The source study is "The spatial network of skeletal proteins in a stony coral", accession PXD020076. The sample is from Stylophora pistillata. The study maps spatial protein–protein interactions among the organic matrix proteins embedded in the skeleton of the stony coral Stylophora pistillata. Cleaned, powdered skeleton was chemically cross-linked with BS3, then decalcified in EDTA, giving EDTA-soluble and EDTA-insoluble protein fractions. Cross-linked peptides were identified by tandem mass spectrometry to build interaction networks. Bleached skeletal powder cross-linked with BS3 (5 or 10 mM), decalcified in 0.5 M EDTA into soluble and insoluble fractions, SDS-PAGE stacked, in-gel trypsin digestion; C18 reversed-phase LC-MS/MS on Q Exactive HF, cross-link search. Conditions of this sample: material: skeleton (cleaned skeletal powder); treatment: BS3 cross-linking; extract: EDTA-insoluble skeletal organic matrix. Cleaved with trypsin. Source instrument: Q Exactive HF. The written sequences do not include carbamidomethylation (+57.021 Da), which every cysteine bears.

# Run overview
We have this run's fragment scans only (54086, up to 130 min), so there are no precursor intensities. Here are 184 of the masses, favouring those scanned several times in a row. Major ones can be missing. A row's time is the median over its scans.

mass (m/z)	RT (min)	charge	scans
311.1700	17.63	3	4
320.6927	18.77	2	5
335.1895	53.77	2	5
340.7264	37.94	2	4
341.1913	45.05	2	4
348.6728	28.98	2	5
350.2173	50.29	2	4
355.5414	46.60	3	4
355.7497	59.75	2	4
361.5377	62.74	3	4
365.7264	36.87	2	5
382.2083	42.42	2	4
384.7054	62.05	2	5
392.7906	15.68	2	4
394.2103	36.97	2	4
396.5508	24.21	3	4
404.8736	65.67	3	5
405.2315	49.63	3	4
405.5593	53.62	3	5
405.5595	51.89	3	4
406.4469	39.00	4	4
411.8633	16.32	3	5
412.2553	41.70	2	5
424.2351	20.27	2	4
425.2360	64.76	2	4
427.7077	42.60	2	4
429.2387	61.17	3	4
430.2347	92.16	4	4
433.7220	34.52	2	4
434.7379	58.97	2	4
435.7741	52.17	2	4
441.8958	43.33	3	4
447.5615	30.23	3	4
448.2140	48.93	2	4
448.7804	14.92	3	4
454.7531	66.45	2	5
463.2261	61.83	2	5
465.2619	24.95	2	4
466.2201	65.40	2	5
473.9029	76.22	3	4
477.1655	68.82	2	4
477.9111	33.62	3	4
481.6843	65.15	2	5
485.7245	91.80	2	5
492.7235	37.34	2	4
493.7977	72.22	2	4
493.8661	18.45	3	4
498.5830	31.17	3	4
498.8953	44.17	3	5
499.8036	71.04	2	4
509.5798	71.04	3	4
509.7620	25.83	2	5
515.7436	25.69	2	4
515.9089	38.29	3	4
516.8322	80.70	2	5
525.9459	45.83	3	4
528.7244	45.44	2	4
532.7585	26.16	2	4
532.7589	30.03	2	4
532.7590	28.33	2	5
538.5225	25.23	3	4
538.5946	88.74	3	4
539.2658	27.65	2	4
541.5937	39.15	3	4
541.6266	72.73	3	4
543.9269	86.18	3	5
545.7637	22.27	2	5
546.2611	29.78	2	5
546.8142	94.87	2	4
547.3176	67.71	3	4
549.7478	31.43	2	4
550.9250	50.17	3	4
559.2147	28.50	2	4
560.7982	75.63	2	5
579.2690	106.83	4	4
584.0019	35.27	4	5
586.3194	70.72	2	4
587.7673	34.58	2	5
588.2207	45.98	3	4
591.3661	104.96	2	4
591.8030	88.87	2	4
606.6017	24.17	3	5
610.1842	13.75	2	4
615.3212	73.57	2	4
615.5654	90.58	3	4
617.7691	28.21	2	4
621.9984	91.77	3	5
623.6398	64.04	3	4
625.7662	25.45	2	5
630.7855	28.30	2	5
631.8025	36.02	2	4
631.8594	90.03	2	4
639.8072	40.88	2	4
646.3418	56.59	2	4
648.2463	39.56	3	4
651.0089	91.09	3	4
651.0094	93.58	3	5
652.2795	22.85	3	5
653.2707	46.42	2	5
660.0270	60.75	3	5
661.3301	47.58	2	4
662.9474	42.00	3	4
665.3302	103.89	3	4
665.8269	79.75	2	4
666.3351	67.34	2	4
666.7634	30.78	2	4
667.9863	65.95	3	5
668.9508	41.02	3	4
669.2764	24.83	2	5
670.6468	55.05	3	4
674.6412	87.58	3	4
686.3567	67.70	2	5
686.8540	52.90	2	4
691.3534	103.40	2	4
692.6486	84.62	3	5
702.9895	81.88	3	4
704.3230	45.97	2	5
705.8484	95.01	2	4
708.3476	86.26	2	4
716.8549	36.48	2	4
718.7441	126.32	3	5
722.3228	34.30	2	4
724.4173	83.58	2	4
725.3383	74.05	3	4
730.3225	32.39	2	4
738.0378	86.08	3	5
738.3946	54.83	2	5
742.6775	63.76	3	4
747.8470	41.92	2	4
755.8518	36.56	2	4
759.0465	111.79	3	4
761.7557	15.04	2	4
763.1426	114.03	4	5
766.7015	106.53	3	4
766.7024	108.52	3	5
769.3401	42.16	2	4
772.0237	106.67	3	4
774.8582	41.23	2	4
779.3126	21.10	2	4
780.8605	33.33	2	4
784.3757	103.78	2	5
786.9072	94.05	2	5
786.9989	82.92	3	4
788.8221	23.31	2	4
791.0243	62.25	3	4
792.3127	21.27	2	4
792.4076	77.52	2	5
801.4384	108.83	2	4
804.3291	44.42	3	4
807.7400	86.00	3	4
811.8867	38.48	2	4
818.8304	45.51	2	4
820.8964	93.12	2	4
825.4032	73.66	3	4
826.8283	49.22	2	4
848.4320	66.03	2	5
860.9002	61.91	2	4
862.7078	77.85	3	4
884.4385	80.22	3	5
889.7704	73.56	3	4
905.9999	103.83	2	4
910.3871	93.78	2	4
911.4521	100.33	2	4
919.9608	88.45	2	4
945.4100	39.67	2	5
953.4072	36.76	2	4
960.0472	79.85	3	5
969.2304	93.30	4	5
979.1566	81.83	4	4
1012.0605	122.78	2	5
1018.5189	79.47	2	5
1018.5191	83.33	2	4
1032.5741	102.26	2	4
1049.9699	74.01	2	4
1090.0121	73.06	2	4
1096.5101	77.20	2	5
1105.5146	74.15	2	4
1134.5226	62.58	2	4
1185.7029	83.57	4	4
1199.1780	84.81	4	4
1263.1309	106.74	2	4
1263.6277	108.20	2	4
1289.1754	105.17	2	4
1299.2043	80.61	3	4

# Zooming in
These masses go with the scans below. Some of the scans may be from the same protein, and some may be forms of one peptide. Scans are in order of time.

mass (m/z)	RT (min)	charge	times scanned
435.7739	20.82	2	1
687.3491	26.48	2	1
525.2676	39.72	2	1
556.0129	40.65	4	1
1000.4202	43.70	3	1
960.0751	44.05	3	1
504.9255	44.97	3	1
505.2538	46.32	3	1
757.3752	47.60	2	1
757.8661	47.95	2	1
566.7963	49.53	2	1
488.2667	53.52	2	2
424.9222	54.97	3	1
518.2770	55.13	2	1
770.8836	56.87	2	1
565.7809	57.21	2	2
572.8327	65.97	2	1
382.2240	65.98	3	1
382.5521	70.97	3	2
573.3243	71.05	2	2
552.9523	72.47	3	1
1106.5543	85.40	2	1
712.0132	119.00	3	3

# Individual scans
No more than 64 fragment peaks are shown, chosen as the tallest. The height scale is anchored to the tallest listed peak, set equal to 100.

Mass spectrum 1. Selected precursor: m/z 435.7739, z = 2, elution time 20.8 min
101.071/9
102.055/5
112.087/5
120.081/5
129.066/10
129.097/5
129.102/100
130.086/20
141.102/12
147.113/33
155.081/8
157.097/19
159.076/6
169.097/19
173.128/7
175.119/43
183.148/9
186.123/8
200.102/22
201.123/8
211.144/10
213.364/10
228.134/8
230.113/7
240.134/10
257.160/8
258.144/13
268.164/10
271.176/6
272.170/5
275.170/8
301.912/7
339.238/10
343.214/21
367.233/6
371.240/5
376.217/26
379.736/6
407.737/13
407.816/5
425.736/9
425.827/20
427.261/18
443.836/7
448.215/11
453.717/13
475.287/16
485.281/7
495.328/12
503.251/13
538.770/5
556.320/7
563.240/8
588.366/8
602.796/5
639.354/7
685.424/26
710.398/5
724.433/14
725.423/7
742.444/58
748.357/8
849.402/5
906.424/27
Marked peaks:
147.113: y1 +K
275.170: y2 +Q
376.217: y3 +T
475.287: y4 +V
588.366: y5 +L
685.424: y6 +P
343.214: y6²⁺
742.444: y7 +G
186.123: b2 +KG
495.328: b5 +PLV
724.433: b7 +TQ
129.102: y1-H2O
130.086: y1-NH3
257.160: y2-H2O
258.144: y2-NH3
725.423: y7-NH3
169.097: b2-NH3
427.261: prec-NH3²⁺
268.164: int GPL
367.233: int GPLV
101.071: Imm-Q
Candidate sequences:
* KGPLVTQK, very high
Protein: Peptidyl-prolyl cis-trans isomerase (PPIB, A0A2B4T1D4)
Probably mixed in: VGAAVGTGKDTGDR (3+, m/z 435.22): b2 157.097, y1 175.119, b3 228.134, y4 448.215, y5 563.240, y7 748.357, y8 849.402, y9 906.424

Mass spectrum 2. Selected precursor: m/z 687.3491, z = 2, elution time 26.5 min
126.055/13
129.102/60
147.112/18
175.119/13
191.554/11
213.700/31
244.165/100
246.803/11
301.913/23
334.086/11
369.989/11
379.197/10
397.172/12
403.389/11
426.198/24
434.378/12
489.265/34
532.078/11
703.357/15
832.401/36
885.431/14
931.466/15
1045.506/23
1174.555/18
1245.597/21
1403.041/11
Marked peaks:
147.112: y1 +K
244.165: y2 +P
489.265: y5 +GST
703.357: y7 +VD
832.401: y8 +E
931.466: y9 +V
1045.506: y10 +N
1174.555: y11 +E
1245.597: y12 +A
885.431: b8
129.102: y1-H2O
426.198: b4-NH3
Candidate sequences:
* KAENVEVDGSTPK, very high
Protein: Peptidyl-prolyl cis-trans isomerase (PPIB, A0A2B4T1D4)

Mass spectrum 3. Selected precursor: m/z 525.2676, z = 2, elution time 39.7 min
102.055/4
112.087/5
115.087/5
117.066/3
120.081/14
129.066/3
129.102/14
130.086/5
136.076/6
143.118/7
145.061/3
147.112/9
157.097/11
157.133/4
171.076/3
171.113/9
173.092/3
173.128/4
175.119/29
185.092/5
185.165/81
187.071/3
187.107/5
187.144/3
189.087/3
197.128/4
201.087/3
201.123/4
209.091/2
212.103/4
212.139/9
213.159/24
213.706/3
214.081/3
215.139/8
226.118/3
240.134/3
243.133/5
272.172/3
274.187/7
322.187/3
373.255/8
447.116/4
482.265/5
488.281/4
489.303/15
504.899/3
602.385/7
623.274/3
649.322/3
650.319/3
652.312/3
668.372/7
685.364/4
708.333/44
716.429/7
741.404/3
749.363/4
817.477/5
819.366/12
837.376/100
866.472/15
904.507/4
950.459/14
Marked peaks:
175.119: y1 +R
274.187: y2 +V
373.255: y3 +V
488.281: y4 +D
708.333: y6 +GM[+31.9898]
837.376: y7 +E
950.459: y8 +I
213.159: b2 +VI
819.366: y7-H2O
185.165: a2
187.071: int EG
215.139: int IE-CO
243.133: int IE
102.055: Imm-E
112.087: Imm-R-NH3
Candidate sequences:
* VIEGM[+31.9898]DVVR, low
* VLEGM[+31.9898]DVVR, low
The I/L forms fit the peaks equally well.
Protein: Peptidyl-prolyl cis-trans isomerase (PPIB, A0A2B4T1D4)

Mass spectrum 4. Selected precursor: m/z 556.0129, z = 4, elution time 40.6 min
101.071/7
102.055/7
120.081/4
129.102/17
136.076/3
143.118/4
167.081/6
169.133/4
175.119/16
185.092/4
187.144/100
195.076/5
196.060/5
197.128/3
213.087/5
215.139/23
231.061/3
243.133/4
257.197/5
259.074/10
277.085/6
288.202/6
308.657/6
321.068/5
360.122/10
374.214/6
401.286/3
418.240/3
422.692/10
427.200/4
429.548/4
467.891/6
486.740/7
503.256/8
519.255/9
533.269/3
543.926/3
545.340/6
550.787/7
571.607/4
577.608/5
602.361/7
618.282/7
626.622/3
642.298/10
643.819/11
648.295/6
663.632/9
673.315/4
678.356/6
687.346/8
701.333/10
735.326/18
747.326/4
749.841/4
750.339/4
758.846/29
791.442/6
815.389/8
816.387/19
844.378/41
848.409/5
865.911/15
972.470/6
Marked peaks:
175.119: y1 +R
374.214: y3 +AQ
503.256: y4 +E
618.282: y5 +D
747.326: y6 +E
844.378: y7 +P
422.692: y7²⁺
972.470: y8 +K
486.740: y8²⁺
550.787: y9²⁺ +K
643.819: y11²⁺ +GE
429.548: y11³⁺
701.333: y12²⁺ +D
467.891: y12³⁺
758.846: y13²⁺ +D
815.389: y14²⁺ +L
543.926: y14³⁺
865.911: y15²⁺ +T
577.608: y15³⁺
626.622: y16³⁺ +M[+15.9949]
215.139: b2 +TL
749.841: y13-H2O²⁺
750.339: y13-NH3²⁺
197.128: b2-H2O
187.144: a2
231.061: int DD
243.133: int LE
257.197: int KK
259.074: int EM[+15.9949]-H2O
277.085: int EM[+15.9949]
101.071: Imm-Q
102.055: Imm-E
Candidate sequences:
* TLEM[+15.9949]TLDDGEKKPEDEAQR, very high
Protein: Vitellogenin (AWC38_SpisGene2954, A0A2B4SSW5)

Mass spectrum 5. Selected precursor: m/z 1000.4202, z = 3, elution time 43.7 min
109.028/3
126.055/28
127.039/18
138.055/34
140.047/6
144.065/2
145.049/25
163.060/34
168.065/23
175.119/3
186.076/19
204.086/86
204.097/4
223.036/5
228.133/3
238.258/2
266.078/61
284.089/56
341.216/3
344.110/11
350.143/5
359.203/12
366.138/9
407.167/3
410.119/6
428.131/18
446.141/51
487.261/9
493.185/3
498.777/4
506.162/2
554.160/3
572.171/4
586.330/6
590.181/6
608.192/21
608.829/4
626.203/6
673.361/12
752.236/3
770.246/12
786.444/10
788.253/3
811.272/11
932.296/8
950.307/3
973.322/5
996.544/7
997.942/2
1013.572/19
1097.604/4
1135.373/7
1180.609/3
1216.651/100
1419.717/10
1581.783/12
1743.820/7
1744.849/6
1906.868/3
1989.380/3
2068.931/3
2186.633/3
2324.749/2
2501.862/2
Marked peaks:
175.119: y1 +R
359.203: y3 +PS
487.261: y4 +Q
586.330: y5 +V
673.361: y6 +S
786.444: y7 +I
228.133: b2 +LN
341.216: b3 +I
138.055: HexNAc fragment oxonium
144.065: HexNAc fragment oxonium
168.065: HexNAc-2H2O oxonium
186.076: HexNAc-H2O oxonium
204.086: HexNAc oxonium
366.138: HexHexNAc oxonium
608.829: Y1²⁺
1013.572: Y0
1216.651: Y1
1419.717: Y2
1581.783: Y3
1743.820: Y4
Candidate sequences:
* LNISVQPSR carrying about 1986 Da of N-glycan of unsettled composition, high
Protein: a variant or close relative of Vitellogenin (AWC38_SpisGene2954, A0A2B4SSW5)

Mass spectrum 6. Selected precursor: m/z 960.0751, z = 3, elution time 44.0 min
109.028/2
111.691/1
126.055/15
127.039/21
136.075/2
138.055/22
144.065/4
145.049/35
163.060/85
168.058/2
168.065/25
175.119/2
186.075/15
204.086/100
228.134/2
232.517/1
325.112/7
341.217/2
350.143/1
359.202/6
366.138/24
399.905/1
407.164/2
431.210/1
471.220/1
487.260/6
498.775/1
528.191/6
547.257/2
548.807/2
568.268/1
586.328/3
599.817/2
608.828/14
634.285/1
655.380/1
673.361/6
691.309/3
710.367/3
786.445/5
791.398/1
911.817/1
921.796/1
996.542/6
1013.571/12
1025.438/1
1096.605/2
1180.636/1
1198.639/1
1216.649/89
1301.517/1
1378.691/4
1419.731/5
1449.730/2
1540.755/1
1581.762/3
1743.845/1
Marked peaks:
175.119: y1 +R
359.202: y3 +PS
487.260: y4 +Q
586.328: y5 +V
673.361: y6 +S
786.445: y7 +I
228.134: b2 +LN
341.217: b3 +I
655.380: b6 +SVQ
138.055: HexNAc fragment oxonium
144.065: HexNAc fragment oxonium
168.065: HexNAc-2H2O oxonium
186.075: HexNAc-H2O oxonium
204.086: HexNAc oxonium
366.138: HexHexNAc oxonium
528.191: Hex2HexNAc oxonium
608.828: Y1²⁺
710.367: Y2²⁺
791.398: Y3²⁺
1013.571: Y0
1216.649: Y1
1419.731: Y2
1743.845: Y4
Candidate sequences:
* LN[+1864.6342]ISVQPSR, high
Protein: a variant or close relative of Vitellogenin (AWC38_SpisGene2954, A0A2B4SSW5)

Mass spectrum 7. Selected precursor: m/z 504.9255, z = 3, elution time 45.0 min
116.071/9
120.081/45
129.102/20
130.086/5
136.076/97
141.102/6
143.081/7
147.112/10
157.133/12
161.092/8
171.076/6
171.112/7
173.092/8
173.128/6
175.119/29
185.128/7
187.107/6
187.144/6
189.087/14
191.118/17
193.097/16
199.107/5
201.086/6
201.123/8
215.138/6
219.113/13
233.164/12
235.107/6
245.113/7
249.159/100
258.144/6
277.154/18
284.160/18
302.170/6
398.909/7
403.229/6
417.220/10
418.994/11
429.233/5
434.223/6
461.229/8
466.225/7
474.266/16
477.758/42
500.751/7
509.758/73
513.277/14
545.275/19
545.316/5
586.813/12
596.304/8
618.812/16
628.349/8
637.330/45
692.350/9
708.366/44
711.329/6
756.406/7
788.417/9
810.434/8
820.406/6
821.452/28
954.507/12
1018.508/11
Marked peaks:
175.119: y1 +R
417.220: y4 +GNA
545.316: y5 +K
692.350: y6 +M[+15.9949]
820.406: y7 +Q
461.229: y8²⁺ +T
1018.508: y9 +P
509.758: y9²⁺
545.275: y10²⁺ +A
618.812: y11²⁺ +F
277.154: b2 +YI
628.349: y6-CH4SO
756.406: y7-CH4SO
429.233: y8-CH4SO²⁺
954.507: y9-CH4SO
477.758: y9-CH4SO²⁺
500.751: y9-H2O²⁺
513.277: y10-CH4SO²⁺
586.813: y11-CH4SO²⁺
249.159: a2
171.112: int PT-CO
191.118: int FA-CO
199.107: int PT
219.113: int FA
120.081: Imm-F
136.076: Imm-Y
Candidate sequences:
* YIFAPTQM[+15.9949]KGNAR, very high
Protein: Vitellogenin (AWC38_SpisGene2954, A0A2B4SSW5)

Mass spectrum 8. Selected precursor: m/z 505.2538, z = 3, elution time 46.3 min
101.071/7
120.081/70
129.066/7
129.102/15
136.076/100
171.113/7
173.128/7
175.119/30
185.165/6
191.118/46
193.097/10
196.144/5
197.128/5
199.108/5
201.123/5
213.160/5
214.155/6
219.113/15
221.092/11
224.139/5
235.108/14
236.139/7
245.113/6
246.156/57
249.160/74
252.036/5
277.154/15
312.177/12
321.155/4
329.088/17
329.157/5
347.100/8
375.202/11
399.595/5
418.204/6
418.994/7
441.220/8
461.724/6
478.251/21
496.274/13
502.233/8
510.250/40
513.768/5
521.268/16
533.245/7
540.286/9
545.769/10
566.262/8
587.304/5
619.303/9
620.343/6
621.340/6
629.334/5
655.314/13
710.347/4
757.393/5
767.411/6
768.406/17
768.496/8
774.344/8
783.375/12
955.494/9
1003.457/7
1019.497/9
Compared with scan 7, this peptide measures about 0.98 Da heavier. The peaks in common include scan 7's b2 and y1. Moved by the same mass, divided by the ion's charge: scan 7's y4 to 418.204, y8²⁺ to 461.724, y9 to 1019.497, y9²⁺ to 510.250, y10²⁺ to 545.769.
Marked peaks:
175.119: y1 +R
246.156: y2 +A
418.204: y4 +GN[+0.9840]
461.724: y8²⁺
1019.497: y9 +P
510.250: y9²⁺
545.769: y10²⁺ +A
619.303: y11²⁺ +F
277.154: b2 +YI
629.334: y6-CH4SO
757.393: y7-CH4SO
955.494: y9-CH4SO
478.251: y9-CH4SO²⁺
513.768: y10-CH4SO²⁺
587.304: y11-CH4SO²⁺
249.160: a2
171.113: int PT-CO
191.118: int FA-CO
199.108: int PT
219.113: int FA
101.071: Imm-Q
120.081: Imm-F
136.076: Imm-Y
Candidate sequences:
* YIFAPTQM[+15.9949]KGN[+0.9840]AR, very high
Protein: Vitellogenin (AWC38_SpisGene2954, A0A2B4SSW5)

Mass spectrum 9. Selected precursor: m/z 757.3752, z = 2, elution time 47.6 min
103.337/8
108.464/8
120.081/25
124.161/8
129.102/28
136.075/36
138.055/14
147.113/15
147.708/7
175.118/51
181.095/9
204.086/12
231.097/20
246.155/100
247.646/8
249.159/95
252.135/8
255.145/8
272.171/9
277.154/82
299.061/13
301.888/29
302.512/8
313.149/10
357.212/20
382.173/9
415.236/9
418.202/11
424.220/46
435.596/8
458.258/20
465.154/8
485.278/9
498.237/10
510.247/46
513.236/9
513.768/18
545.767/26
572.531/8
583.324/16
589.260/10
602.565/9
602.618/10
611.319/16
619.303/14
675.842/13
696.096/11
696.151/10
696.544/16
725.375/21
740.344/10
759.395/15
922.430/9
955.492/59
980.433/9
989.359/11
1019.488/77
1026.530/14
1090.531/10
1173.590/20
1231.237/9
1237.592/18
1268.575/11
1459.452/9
The same neutral mass as scan 8, at another charge. Shared peaks include that scan's b2, y1, y2, y4, y9, y9²⁺, y10²⁺ and y11²⁺.
Marked peaks:
175.118: y1 +R
246.155: y2 +A
418.202: y4 +GN[+0.9840]
922.430: y8
1019.488: y9 +P
510.247: y9²⁺
1090.531: y10 +A
545.767: y10²⁺
1237.592: y11 +F
619.303: y11²⁺
675.842: y12²⁺ +I
277.154: b2 +YI
424.220: b3 +F
955.492: y9-CH4SO
1026.530: y10-CH4SO
513.768: y10-CH4SO²⁺
1173.590: y11-CH4SO
249.159: a2
725.375: prec-CH4SO²⁺
120.081: Imm-F
136.075: Imm-Y
Candidate sequences:
* YIFAPTQM[+15.9949]KGN[+0.9840]AR, very high
Protein: Vitellogenin (AWC38_SpisGene2954, A0A2B4SSW5)

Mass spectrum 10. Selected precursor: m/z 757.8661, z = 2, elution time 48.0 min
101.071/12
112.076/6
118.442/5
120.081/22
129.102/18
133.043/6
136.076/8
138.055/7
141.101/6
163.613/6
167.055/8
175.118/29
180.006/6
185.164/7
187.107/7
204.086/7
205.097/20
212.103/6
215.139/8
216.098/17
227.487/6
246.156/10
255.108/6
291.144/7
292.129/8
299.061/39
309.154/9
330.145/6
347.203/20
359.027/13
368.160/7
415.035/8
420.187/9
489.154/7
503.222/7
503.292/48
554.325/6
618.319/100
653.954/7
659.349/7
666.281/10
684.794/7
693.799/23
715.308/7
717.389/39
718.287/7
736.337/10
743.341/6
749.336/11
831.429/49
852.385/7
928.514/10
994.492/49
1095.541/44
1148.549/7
Marked peaks:
175.118: y1 +R
246.156: y2 +A
347.203: y3 +T
503.292: y5 +GV
618.319: y6 +N[+0.9840]
717.389: y7 +V
831.429: y8 +N
994.492: y9 +Y
1095.541: y10 +T
205.097: b2 +FG
292.129: b3 +S
420.187: b4 +Q
503.222: b5-H2O
666.281: b6-H2O
216.098: int SQ
101.071: Imm-Q
120.081: Imm-F
136.076: Imm-Y
Candidate sequences:
* FGSQTYNVN[+0.9840]GVTAR, very high
Protein: Vitellogenin (AWC38_SpisGene2954, A0A2B4SSW5)

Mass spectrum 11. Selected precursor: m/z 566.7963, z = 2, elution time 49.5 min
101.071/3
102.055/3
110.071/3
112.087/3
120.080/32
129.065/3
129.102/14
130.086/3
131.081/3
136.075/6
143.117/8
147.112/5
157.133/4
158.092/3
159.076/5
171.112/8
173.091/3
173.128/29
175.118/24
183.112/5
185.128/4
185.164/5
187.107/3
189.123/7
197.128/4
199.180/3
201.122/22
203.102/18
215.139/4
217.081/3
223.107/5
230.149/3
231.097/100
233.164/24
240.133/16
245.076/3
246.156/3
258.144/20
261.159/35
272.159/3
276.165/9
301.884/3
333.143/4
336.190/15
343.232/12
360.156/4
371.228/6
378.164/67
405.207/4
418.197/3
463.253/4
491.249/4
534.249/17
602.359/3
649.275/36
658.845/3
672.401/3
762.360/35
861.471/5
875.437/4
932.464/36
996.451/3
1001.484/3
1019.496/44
Marked peaks:
175.118: y1 +R
276.165: y2 +T
405.207: y3 +E
534.249: y4 +E
649.275: y5 +D
762.360: y6 +I
875.437: y7 +L
932.464: y8 +G
1019.496: y9 +S
201.122: b2 +IS
258.144: b3 +G
371.228: b4 +L
158.092: y1-NH3
1001.484: y9-H2O
183.112: b2-H2O
240.133: b3-H2O
173.128: a2
230.149: a3
343.232: a4
143.117: int GL-CO
171.112: int GL
203.102: int ET-CO
217.081: int DE-CO
231.097: int ET
245.076: int DE
102.055: Imm-E
112.087: Imm-R-NH3
Candidate sequences:
* ISGLIDEETR, moderate

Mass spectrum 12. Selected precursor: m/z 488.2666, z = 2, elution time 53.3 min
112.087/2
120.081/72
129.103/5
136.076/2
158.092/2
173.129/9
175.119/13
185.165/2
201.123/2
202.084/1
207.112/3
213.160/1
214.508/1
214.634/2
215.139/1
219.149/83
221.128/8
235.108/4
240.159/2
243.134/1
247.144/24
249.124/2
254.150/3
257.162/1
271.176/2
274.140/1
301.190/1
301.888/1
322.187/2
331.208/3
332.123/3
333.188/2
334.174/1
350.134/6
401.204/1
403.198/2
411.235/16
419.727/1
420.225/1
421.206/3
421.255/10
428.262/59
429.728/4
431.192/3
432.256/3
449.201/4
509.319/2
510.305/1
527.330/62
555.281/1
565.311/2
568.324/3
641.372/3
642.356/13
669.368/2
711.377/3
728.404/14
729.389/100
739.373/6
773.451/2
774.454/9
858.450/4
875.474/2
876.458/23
Marked peaks:
175.119: y1 +R
331.208: y3 +GV
428.262: y4 +P
214.634: y4²⁺
527.330: y5 +V
642.356: y6 +N[+0.9840]
729.389: y7 +S
876.458: y8 +F
247.144: b2 +VF
334.174: b3 +S
449.201: b4 +N[+0.9840]
158.092: y1-NH3
257.162: y2-NH3
411.235: y4-NH3
510.305: y5-NH3
711.377: y7-H2O
858.450: y8-H2O
429.728: y8-H2O²⁺
431.192: b4-H2O
219.149: a2
421.206: a4
207.112: int FS-CO
235.108: int FS
254.150: int VPG
332.123: int FSN[+0.9840]-H2O
350.134: int FSN[+0.9840]
112.087: Imm-R-NH3
120.081: Imm-F
Candidate sequences:
* VFSN[+0.9840]VPGVR, very high
Protein: Vitellogenin (AWC38_SpisGene2954, A0A2B4SSW5)

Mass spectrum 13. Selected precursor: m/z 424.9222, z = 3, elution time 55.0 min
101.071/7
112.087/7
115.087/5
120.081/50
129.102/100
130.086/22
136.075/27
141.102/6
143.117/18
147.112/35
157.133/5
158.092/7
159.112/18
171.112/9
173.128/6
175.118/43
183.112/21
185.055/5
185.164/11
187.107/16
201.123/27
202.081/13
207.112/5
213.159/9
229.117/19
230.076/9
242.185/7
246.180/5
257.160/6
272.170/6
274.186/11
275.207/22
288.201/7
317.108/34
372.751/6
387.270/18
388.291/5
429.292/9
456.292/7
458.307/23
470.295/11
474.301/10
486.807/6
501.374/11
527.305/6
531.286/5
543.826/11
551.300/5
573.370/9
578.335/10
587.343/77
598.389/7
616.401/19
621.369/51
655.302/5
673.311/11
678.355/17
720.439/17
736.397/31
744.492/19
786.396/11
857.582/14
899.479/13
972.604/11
Marked peaks:
147.112: y1 +K
275.207: y2 +K
388.291: y3 +L
501.374: y4 +L
616.401: y5 +D
744.492: y6 +K
372.751: y6²⁺
857.582: y7 +L
429.292: y7²⁺
972.604: y8 +D
486.807: y8²⁺
543.826: y9²⁺ +N
587.343: y10²⁺ +S
187.107: b2 +VS
129.102: y1-H2O
130.086: y1-NH3
598.389: y5-H2O
578.335: y10-H2O²⁺
159.112: a2
317.108: int SND
470.295: int LKDL
Candidate sequences:
* VSNDLKDLLKK, very high
Protein: a variant or close relative of Vitellogenin (AWC38_SpisGene2954, A0A2B4SSW5)

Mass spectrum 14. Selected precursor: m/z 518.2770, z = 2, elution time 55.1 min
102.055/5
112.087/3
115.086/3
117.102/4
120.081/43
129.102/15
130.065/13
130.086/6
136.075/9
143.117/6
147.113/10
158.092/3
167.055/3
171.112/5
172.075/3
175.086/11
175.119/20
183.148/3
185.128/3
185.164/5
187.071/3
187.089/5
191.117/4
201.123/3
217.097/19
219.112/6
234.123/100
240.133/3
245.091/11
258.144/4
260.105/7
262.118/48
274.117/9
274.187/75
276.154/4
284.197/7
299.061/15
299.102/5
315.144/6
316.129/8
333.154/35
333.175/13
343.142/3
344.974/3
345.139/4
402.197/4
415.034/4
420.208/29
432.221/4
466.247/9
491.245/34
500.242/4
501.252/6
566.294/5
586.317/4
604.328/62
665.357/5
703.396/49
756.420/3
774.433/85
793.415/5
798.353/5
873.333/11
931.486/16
Marked peaks:
147.113: y1 +K
276.154: y2 +E
333.175: y3 +G
420.208: y4 +S
491.245: y5 +A
604.328: y6 +L
703.396: y7 +V
774.433: y8 +A
262.118: b2 +NF
333.154: b3 +A
432.221: b4 +V
129.102: y1-H2O
130.086: y1-NH3
258.144: y2-H2O
402.197: y4-H2O
586.317: y6-H2O
756.420: y8-H2O
245.091: b2-NH3
315.144: b3-H2O
316.129: b3-NH3
234.123: a2
143.117: int AV-CO
171.112: int AV
185.128: int LA
187.071: int GE
191.117: int FA-CO
219.112: int FA
284.197: int AVL
345.139: int ASGE
102.055: Imm-E
120.081: Imm-F
Candidate sequences:
* NFAVLASGEK, very high
Protein: Peptidyl-prolyl cis-trans isomerase (PPIB, A0A2B4T1D4)

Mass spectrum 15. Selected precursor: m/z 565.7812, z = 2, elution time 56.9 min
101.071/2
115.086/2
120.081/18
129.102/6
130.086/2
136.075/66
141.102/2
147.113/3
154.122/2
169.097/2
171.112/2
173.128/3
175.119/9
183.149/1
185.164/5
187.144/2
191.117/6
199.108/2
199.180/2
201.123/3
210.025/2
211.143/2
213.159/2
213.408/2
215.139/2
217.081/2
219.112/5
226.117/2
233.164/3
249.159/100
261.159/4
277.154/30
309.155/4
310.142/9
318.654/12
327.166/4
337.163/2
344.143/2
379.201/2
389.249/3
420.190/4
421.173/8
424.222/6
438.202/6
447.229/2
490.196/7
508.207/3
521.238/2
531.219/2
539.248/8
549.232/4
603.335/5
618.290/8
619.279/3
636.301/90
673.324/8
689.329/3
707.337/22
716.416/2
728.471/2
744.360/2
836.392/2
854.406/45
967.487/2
Against scan 7, the neutral mass is about 382.21 Da lighter. Shared peaks include that scan's b2. Shifted by that mass, divided by the ion's charge: that scan's y6 to 310.142 (y2 here), y7 to 438.202 (y3 here), y9 to 636.301 (y5 here), y9²⁺ to 318.654 (y5²⁺ here).
Marked peaks:
147.113: y1 +K
310.142: y2 +M[+31.9898]
438.202: y3 +Q
539.248: y4 +T
636.301: y5 +P
318.654: y5²⁺
707.337: y6 +A
854.406: y7 +F
967.487: y8 +I
277.154: b2 +YI
424.222: b3 +F
129.102: y1-H2O
130.086: y1-NH3
420.190: y3-H2O
421.173: y3-NH3
521.238: y4-H2O
618.290: y5-H2O
619.279: y5-NH3
689.329: y6-H2O
836.392: y7-H2O
249.159: a2
141.102: int AP-CO
169.097: int AP
171.112: int PT-CO
191.117: int FA-CO
199.108: int PT
219.112: int FA
233.164: int IF-CO
261.159: int IF
309.155: int PTQ-H2O
327.166: int PTQ
490.196: int PTQM[+31.9898]
101.071: Imm-Q
120.081: Imm-F
136.075: Imm-Y
Candidate sequences:
* YIFAPTQM[+31.9898]K, high
Protein: Vitellogenin (AWC38_SpisGene2954, A0A2B4SSW5)

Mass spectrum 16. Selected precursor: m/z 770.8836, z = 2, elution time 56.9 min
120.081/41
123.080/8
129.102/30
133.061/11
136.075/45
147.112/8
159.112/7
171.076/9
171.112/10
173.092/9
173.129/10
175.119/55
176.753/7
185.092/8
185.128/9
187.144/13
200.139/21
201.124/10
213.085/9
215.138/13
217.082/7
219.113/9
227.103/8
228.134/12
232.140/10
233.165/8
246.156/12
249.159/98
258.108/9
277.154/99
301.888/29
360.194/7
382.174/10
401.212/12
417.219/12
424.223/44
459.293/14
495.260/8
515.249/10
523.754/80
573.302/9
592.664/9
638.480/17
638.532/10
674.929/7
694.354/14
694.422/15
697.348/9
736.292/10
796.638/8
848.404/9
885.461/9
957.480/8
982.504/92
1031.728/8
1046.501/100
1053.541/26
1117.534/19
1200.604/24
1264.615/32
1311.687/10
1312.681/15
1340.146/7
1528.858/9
Against scan 7, the neutral mass is about 28.00 Da heavier. Recurring here: that scan's b2, y1 and y4. Shifted by that mass, divided by the ion's charge: scan 7's y5 to 573.302, y7 to 848.404, y9 to 1046.501, y9²⁺ to 523.754.
Marked peaks:
175.119: y1 +R
246.156: y2 +A
360.194: y3 +N
417.219: y4 +G
573.302: y5 +K[+27.9949]
848.404: y7 +QM[+15.9949]
1046.501: y9 +PT
523.754: y9²⁺
1117.534: y10 +A
1264.615: y11 +F
277.154: b2 +YI
424.223: b3 +F
495.260: b4 +A
982.504: y9-CH4SO
1053.541: y10-CH4SO
1200.604: y11-CH4SO
249.159: a2
219.113: int FA
120.081: Imm-F
136.075: Imm-Y
Candidate sequences:
* YIFAPTQM[+15.9949]K[+27.9949]GNAR, high
Protein: Vitellogenin (AWC38_SpisGene2954, A0A2B4SSW5)

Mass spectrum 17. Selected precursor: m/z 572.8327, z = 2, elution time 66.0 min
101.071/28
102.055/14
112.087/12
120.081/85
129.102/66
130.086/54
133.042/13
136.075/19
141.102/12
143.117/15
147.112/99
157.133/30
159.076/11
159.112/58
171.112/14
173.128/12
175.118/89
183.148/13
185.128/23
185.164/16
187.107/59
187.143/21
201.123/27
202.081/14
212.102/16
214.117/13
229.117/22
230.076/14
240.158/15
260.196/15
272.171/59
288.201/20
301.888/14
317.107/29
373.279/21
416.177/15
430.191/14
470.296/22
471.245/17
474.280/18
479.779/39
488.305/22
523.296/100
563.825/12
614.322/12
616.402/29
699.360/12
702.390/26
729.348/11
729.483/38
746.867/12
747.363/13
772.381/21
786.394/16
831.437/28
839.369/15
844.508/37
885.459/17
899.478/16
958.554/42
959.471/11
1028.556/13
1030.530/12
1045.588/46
Compared with scan 13, this peptide measures about 128.09 Da lighter. Recurring here: that scan's b2 and y1. Shifted by that mass: scan 13's y3 to 260.196 (y2 here), y4 to 373.279 (y3 here), y5 to 488.305 (y4 here), y6 to 616.402 (y5 here), y7 to 729.483 (y6 here).
Marked peaks:
147.112: y1 +K
260.196: y2 +L
373.279: y3 +L
488.305: y4 +D
616.402: y5 +K
729.483: y6 +L
844.508: y7 +D
958.554: y8 +N
479.779: y8²⁺
1045.588: y9 +S
523.296: y9²⁺
187.107: b2 +VS
416.177: b4 +ND
772.381: b7 +LKD
885.459: b8 +L
129.102: y1-H2O
130.086: y1-NH3
470.296: y4-H2O
1028.556: y9-NH3
159.112: a2
563.825: prec-H2O²⁺
201.123: int DL-CO
202.081: int SN
229.117: int DL
230.076: int ND
317.107: int SND
430.191: int SNDL
Candidate sequences:
* VSNDLKDLLK, very high
Protein: a variant or close relative of Vitellogenin (AWC38_SpisGene2954, A0A2B4SSW5)

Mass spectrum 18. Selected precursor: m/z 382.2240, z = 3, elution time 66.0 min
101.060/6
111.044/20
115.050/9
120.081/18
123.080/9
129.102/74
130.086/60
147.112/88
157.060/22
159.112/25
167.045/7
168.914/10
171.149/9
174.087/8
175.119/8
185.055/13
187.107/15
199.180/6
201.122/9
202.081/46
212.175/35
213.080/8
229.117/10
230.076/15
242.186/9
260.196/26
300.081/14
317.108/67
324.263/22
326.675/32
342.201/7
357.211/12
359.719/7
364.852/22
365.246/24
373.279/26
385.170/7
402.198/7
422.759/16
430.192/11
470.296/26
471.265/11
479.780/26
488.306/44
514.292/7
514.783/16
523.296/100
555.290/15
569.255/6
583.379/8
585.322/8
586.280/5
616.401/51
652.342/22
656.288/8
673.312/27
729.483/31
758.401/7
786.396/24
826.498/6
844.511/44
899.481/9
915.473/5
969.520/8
Same neutral mass as scan 17, in a different charge state and at about the same time. Recurring here: scan 17's y2, y3, y4, y5, y6, y7, y8²⁺ and y9²⁺.
Marked peaks:
147.112: y1 +K
260.196: y2 +L
373.279: y3 +L
488.306: y4 +D
616.401: y5 +K
729.483: y6 +L
365.246: y6²⁺
844.511: y7 +D
422.759: y7²⁺
479.780: y8²⁺ +N
523.296: y9²⁺ +S
187.107: b2 +VS
129.102: y1-H2O
130.086: y1-NH3
242.186: y2-H2O
470.296: y4-H2O
826.498: y7-H2O
471.265: y8-NH3²⁺
514.292: y9-H2O²⁺
514.783: y9-NH3²⁺
159.112: a2
174.087: int SN-CO
201.122: int DL-CO
202.081: int SN
229.117: int DL
230.076: int ND
317.108: int SND
342.201: int DLL
357.211: int DLK
430.192: int SNDL
Candidate sequences:
* VSNDLKDLLK, very high
Protein: a variant or close relative of Vitellogenin (AWC38_SpisGene2954, A0A2B4SSW5)

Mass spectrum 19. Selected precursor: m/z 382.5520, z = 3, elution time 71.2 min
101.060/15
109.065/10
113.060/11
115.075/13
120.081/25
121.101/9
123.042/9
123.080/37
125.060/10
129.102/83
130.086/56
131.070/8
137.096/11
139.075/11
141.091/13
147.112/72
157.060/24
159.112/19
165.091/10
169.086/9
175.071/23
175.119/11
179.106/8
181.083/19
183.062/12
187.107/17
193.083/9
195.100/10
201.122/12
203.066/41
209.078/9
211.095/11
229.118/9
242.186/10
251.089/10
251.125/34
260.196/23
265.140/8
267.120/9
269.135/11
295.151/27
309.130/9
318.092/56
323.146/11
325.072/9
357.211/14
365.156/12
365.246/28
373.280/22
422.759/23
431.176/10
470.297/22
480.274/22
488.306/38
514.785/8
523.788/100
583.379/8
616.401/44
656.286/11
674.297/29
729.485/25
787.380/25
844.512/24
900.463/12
Compared with scan 17, the neutral mass is about 0.98 Da heavier. Shared peaks include scan 17's b2, y1, y2, y3, y4, y5, y6 and y7. Moved by the same mass, divided by the ion's charge: that scan's y8²⁺ to 480.274, y9²⁺ to 523.788.
Marked peaks:
147.112: y1 +K
260.196: y2 +L
373.280: y3 +L
488.306: y4 +D
616.401: y5 +K
729.485: y6 +L
365.246: y6²⁺
844.512: y7 +D
422.759: y7²⁺
480.274: y8²⁺ +N[+0.9840]
523.788: y9²⁺ +S
187.107: b2 +VS
129.102: y1-H2O
130.086: y1-NH3
242.186: y2-H2O
470.297: y4-H2O
514.785: y9-H2O²⁺
159.112: a2
175.071: int SN[+0.9840]-CO
201.122: int DL-CO
203.066: int SN[+0.9840]
229.118: int DL
318.092: int SN[+0.9840]D
357.211: int DLK
431.176: int SN[+0.9840]DL
Candidate sequences:
* VSN[+0.9840]DLKDLLK, very high
Protein: a variant or close relative of Vitellogenin (AWC38_SpisGene2954, A0A2B4SSW5)

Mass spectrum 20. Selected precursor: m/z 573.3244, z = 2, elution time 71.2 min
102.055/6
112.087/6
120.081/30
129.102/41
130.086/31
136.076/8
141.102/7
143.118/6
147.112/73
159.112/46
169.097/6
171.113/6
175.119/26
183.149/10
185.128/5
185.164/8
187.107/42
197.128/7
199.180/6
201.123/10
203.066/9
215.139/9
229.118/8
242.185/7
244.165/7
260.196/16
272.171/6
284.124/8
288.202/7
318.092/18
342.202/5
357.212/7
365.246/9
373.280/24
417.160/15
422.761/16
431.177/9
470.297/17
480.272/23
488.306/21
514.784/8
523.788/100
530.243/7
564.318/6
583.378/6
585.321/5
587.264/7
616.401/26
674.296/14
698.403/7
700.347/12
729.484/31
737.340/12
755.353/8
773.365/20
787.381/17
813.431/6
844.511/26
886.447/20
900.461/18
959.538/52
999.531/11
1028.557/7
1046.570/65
Same neutral mass as scan 19, in a different charge state and at about the same time. Recurring here: scan 19's y4, y5, y6, y6²⁺, y7, y7²⁺, y8²⁺ and y9²⁺.
Marked peaks:
147.112: y1 +K
260.196: y2 +L
373.280: y3 +L
488.306: y4 +D
616.401: y5 +K
729.484: y6 +L
365.246: y6²⁺
844.511: y7 +D
422.761: y7²⁺
959.538: y8 +N[+0.9840]
480.272: y8²⁺
1046.570: y9 +S
523.788: y9²⁺
187.107: b2 +VS
417.160: b4 +N[+0.9840]D
530.243: b5 +L
773.365: b7 +KD
886.447: b8 +L
999.531: b9 +L
129.102: y1-H2O
130.086: y1-NH3
242.185: y2-H2O
470.297: y4-H2O
1028.557: y9-H2O
514.784: y9-H2O²⁺
169.097: b2-H2O
284.124: b3-H2O
755.353: b7-H2O
159.112: a2
564.318: prec-H2O²⁺
201.123: int DL-CO
203.066: int SN[+0.9840]
229.118: int DL
318.092: int SN[+0.9840]D
342.202: int DLL
357.212: int DLK
431.177: int SN[+0.9840]DL
Candidate sequences:
* VSN[+0.9840]DLKDLLK, very high
Protein: a variant or close relative of Vitellogenin (AWC38_SpisGene2954, A0A2B4SSW5)

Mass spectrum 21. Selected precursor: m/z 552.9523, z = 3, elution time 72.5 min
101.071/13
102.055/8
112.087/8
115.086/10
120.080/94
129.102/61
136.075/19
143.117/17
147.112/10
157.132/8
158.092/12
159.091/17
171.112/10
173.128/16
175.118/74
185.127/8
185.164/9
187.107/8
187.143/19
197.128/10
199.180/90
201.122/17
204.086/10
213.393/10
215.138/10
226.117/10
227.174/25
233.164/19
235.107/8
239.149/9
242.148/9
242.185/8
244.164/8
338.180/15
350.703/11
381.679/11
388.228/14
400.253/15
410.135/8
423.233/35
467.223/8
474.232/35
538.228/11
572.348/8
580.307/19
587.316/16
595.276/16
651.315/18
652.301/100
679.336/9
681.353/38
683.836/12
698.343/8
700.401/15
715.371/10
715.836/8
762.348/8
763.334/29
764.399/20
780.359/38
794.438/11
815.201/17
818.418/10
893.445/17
Marked peaks:
175.118: y1 +R
423.233: y3 +FT
595.276: y5 +GD
652.301: y6 +G
780.359: y7 +Q
893.445: y8 +I
715.836: y12²⁺
227.174: b2 +II
764.399: b6
158.092: y1-NH3
762.348: y7-H2O
763.334: y7-NH3
381.679: y7-H2O²⁺
683.836: y12-CH4SO²⁺
700.401: b6-CH4SO
199.180: a2
242.148: int IQ
242.185: int IK
410.135: int DFM[+15.9949]
538.228: int KDFM[+15.9949]
101.071: Imm-Q
112.087: Imm-R-NH3
120.080: Imm-F
Candidate sequences:
* IIKDFM[+15.9949]IQGGDFTR, very high
Protein: Peptidyl-prolyl cis-trans isomerase (PPIB, A0A2B4T1D4)

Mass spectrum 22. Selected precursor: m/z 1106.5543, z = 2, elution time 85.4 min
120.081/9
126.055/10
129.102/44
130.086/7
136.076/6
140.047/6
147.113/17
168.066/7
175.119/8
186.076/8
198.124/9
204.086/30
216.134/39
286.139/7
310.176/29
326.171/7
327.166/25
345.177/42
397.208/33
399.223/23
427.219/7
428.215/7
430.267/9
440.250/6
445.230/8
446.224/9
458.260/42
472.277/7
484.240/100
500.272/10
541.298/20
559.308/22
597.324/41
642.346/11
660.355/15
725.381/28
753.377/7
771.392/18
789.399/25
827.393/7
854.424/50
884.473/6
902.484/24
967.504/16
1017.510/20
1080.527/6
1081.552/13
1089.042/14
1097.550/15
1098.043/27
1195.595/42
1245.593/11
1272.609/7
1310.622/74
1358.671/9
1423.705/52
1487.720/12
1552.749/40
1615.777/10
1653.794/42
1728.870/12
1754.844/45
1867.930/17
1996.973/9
Marked peaks:
147.113: y1 +K
310.176: y2 +Y
397.208: y3 +S
484.240: y4 +S
597.324: y5 +I
725.381: y6 +Q
854.424: y7 +E
967.504: y8 +I
1081.552: y9 +N
1195.595: y10 +N
1310.622: y11 +D
1423.705: y12 +I
1552.749: y13 +E
1653.794: y14 +T
1754.844: y15 +T
1867.930: y16 +L
1996.973: y17 +E
216.134: b2 +SK
345.177: b3 +E
458.260: b4 +L
559.308: b5 +T
660.355: b6 +T
789.399: b7 +E
902.484: b8 +I
1017.510: b9 +D
1245.593: b11 +NN
1358.671: b12 +I
1487.720: b13 +E
1615.777: b14 +Q
1728.870: b15 +I
129.102: y1-H2O
130.086: y1-NH3
198.124: b2-H2O
327.166: b3-H2O
440.250: b4-H2O
541.298: b5-H2O
642.346: b6-H2O
771.392: b7-H2O
884.473: b8-H2O
430.267: a4
1097.550: prec-H2O²⁺
1098.043: prec-NH3²⁺
445.230: int ELTT
472.277: int KELT
136.076: Imm-Y
Candidate sequences:
* SKELTTEIDNNIEQISSYK, very high
Protein: Keratin, type I cytoskeletal 10 (KRT10, P13645, Homo sapiens) (or a close relative), a common contaminant

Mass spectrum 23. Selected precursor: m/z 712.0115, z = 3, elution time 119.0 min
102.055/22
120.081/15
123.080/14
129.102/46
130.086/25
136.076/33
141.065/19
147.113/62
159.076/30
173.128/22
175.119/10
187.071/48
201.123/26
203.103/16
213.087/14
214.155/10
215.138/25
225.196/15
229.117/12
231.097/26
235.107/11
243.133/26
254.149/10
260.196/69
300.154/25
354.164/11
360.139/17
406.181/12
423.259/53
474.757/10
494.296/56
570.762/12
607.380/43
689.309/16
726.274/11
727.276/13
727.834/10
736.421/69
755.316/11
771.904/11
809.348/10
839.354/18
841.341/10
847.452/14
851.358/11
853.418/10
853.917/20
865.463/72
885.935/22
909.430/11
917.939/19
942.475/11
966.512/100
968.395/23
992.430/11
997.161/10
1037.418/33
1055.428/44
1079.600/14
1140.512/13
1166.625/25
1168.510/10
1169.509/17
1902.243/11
Marked peaks:
147.113: y1 +K
260.196: y2 +L
423.259: y3 +Y
494.296: y4 +A
607.380: y5 +L
736.421: y6 +E
865.463: y7 +E
966.512: y8 +T
1079.600: y9 +L
1166.625: y10 +S
917.939: y15²⁺
187.071: b2 +AD
300.154: b3 +L
726.274: b6 +E[+21.9819]M[+15.9949]Q
839.354: b7 +I
968.395: b8 +E
1055.428: b9 +S
1168.510: b10 +L
129.102: y1-H2O
130.086: y1-NH3
847.452: y7-H2O
474.757: y8-H2O²⁺
885.935: y15-CH4SO²⁺
909.430: y15-NH3²⁺
1037.418: b9-H2O
159.076: a2
1140.512: a10
173.128: int SL-CO
201.123: int SL
203.103: int TE-CO
213.087: int TE-H2O
215.138: int LT
229.117: int DL
231.097: int TE
235.107: int AY
243.133: int IE
360.139: int TEE
102.055: Imm-E
136.076: Imm-Y
Candidate sequences:
* ADLEM[+15.9949]QIESLTEELAYLK with a sodium ion in place of a proton (+21.982 Da) (unlocalised), high
Protein: Keratin, type I cytoskeletal 10 (KRT10, P13645, Homo sapiens) (or a close relative), a common contaminant

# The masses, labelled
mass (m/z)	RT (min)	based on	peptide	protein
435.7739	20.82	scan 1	KGPLVTQK	PPIB
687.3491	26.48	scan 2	KAENVEVDGSTPK	PPIB
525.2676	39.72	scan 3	VIEGM[+31.9898]DVVR (I or L uncertain)	PPIB
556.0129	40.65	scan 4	TLEM[+15.9949]TLDDGEKKPEDEAQR	Vitellogenin (A0A2B4SSW5)
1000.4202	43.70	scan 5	LNISVQPSR, glycosylated (about 1986 Da of glycan, composition uncertain)	a variant or close relative of Vitellogenin (A0A2B4SSW5)
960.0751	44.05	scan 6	LN[+1864.6342]ISVQPSR	a variant or close relative of Vitellogenin (A0A2B4SSW5)
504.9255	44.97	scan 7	YIFAPTQM[+15.9949]KGNAR	Vitellogenin (A0A2B4SSW5)
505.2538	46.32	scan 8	YIFAPTQM[+15.9949]KGN[+0.9840]AR	Vitellogenin (A0A2B4SSW5)
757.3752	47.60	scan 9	YIFAPTQM[+15.9949]KGN[+0.9840]AR	Vitellogenin (A0A2B4SSW5)
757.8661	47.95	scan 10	FGSQTYNVN[+0.9840]GVTAR	Vitellogenin (A0A2B4SSW5)
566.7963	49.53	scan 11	ISGLIDEETR (uncertain)	-
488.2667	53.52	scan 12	VFSN[+0.9840]VPGVR	Vitellogenin (A0A2B4SSW5)
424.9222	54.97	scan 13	VSNDLKDLLKK	a variant or close relative of Vitellogenin (A0A2B4SSW5)
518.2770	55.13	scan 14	NFAVLASGEK	PPIB
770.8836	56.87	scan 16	YIFAPTQM[+15.9949]K[+27.9949]GNAR	Vitellogenin (A0A2B4SSW5)
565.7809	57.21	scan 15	YIFAPTQM[+31.9898]K	Vitellogenin (A0A2B4SSW5)
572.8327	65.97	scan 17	VSNDLKDLLK	a variant or close relative of Vitellogenin (A0A2B4SSW5)
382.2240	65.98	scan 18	VSNDLKDLLK	a variant or close relative of Vitellogenin (A0A2B4SSW5)
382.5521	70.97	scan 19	VSN[+0.9840]DLKDLLK	a variant or close relative of Vitellogenin (A0A2B4SSW5)
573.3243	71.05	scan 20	VSN[+0.9840]DLKDLLK	a variant or close relative of Vitellogenin (A0A2B4SSW5)
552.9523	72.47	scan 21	IIKDFM[+15.9949]IQGGDFTR	PPIB
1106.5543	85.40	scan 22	SKELTTEIDNNIEQISSYK	KRT10 of Homo sapiens (or a close relative), a contaminant
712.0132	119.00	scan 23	ADLEM[+15.9949]QIESLTEELAYLK with a sodium ion in place of a proton (+21.982 Da); the site is not settled	KRT10 of Homo sapiens (or a close relative), a contaminant

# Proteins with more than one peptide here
- Scans 1, 2, 3, 14 and 21: 5 peptides of Peptidyl-prolyl cis-trans isomerase (PPIB, A0A2B4T1D4). These scans cover residues 38-45, 75-84, 96-109 and 172-193 of its 217 residues.
- Scans 4, 5, 6, 7, 8, 9, 10, 12, 13, 15, 16, 17, 18, 19 and 20: 8 peptides of Vitellogenin (AWC38_SpisGene2954, A0A2B4SSW5) or of its close relatives.
- Scans 22 and 23: 2 peptides of Keratin, type I cytoskeletal 10 (KRT10, P13645, Homo sapiens), a common contaminant. These scans cover residues 267-284 and 344-362 of its 584 residues.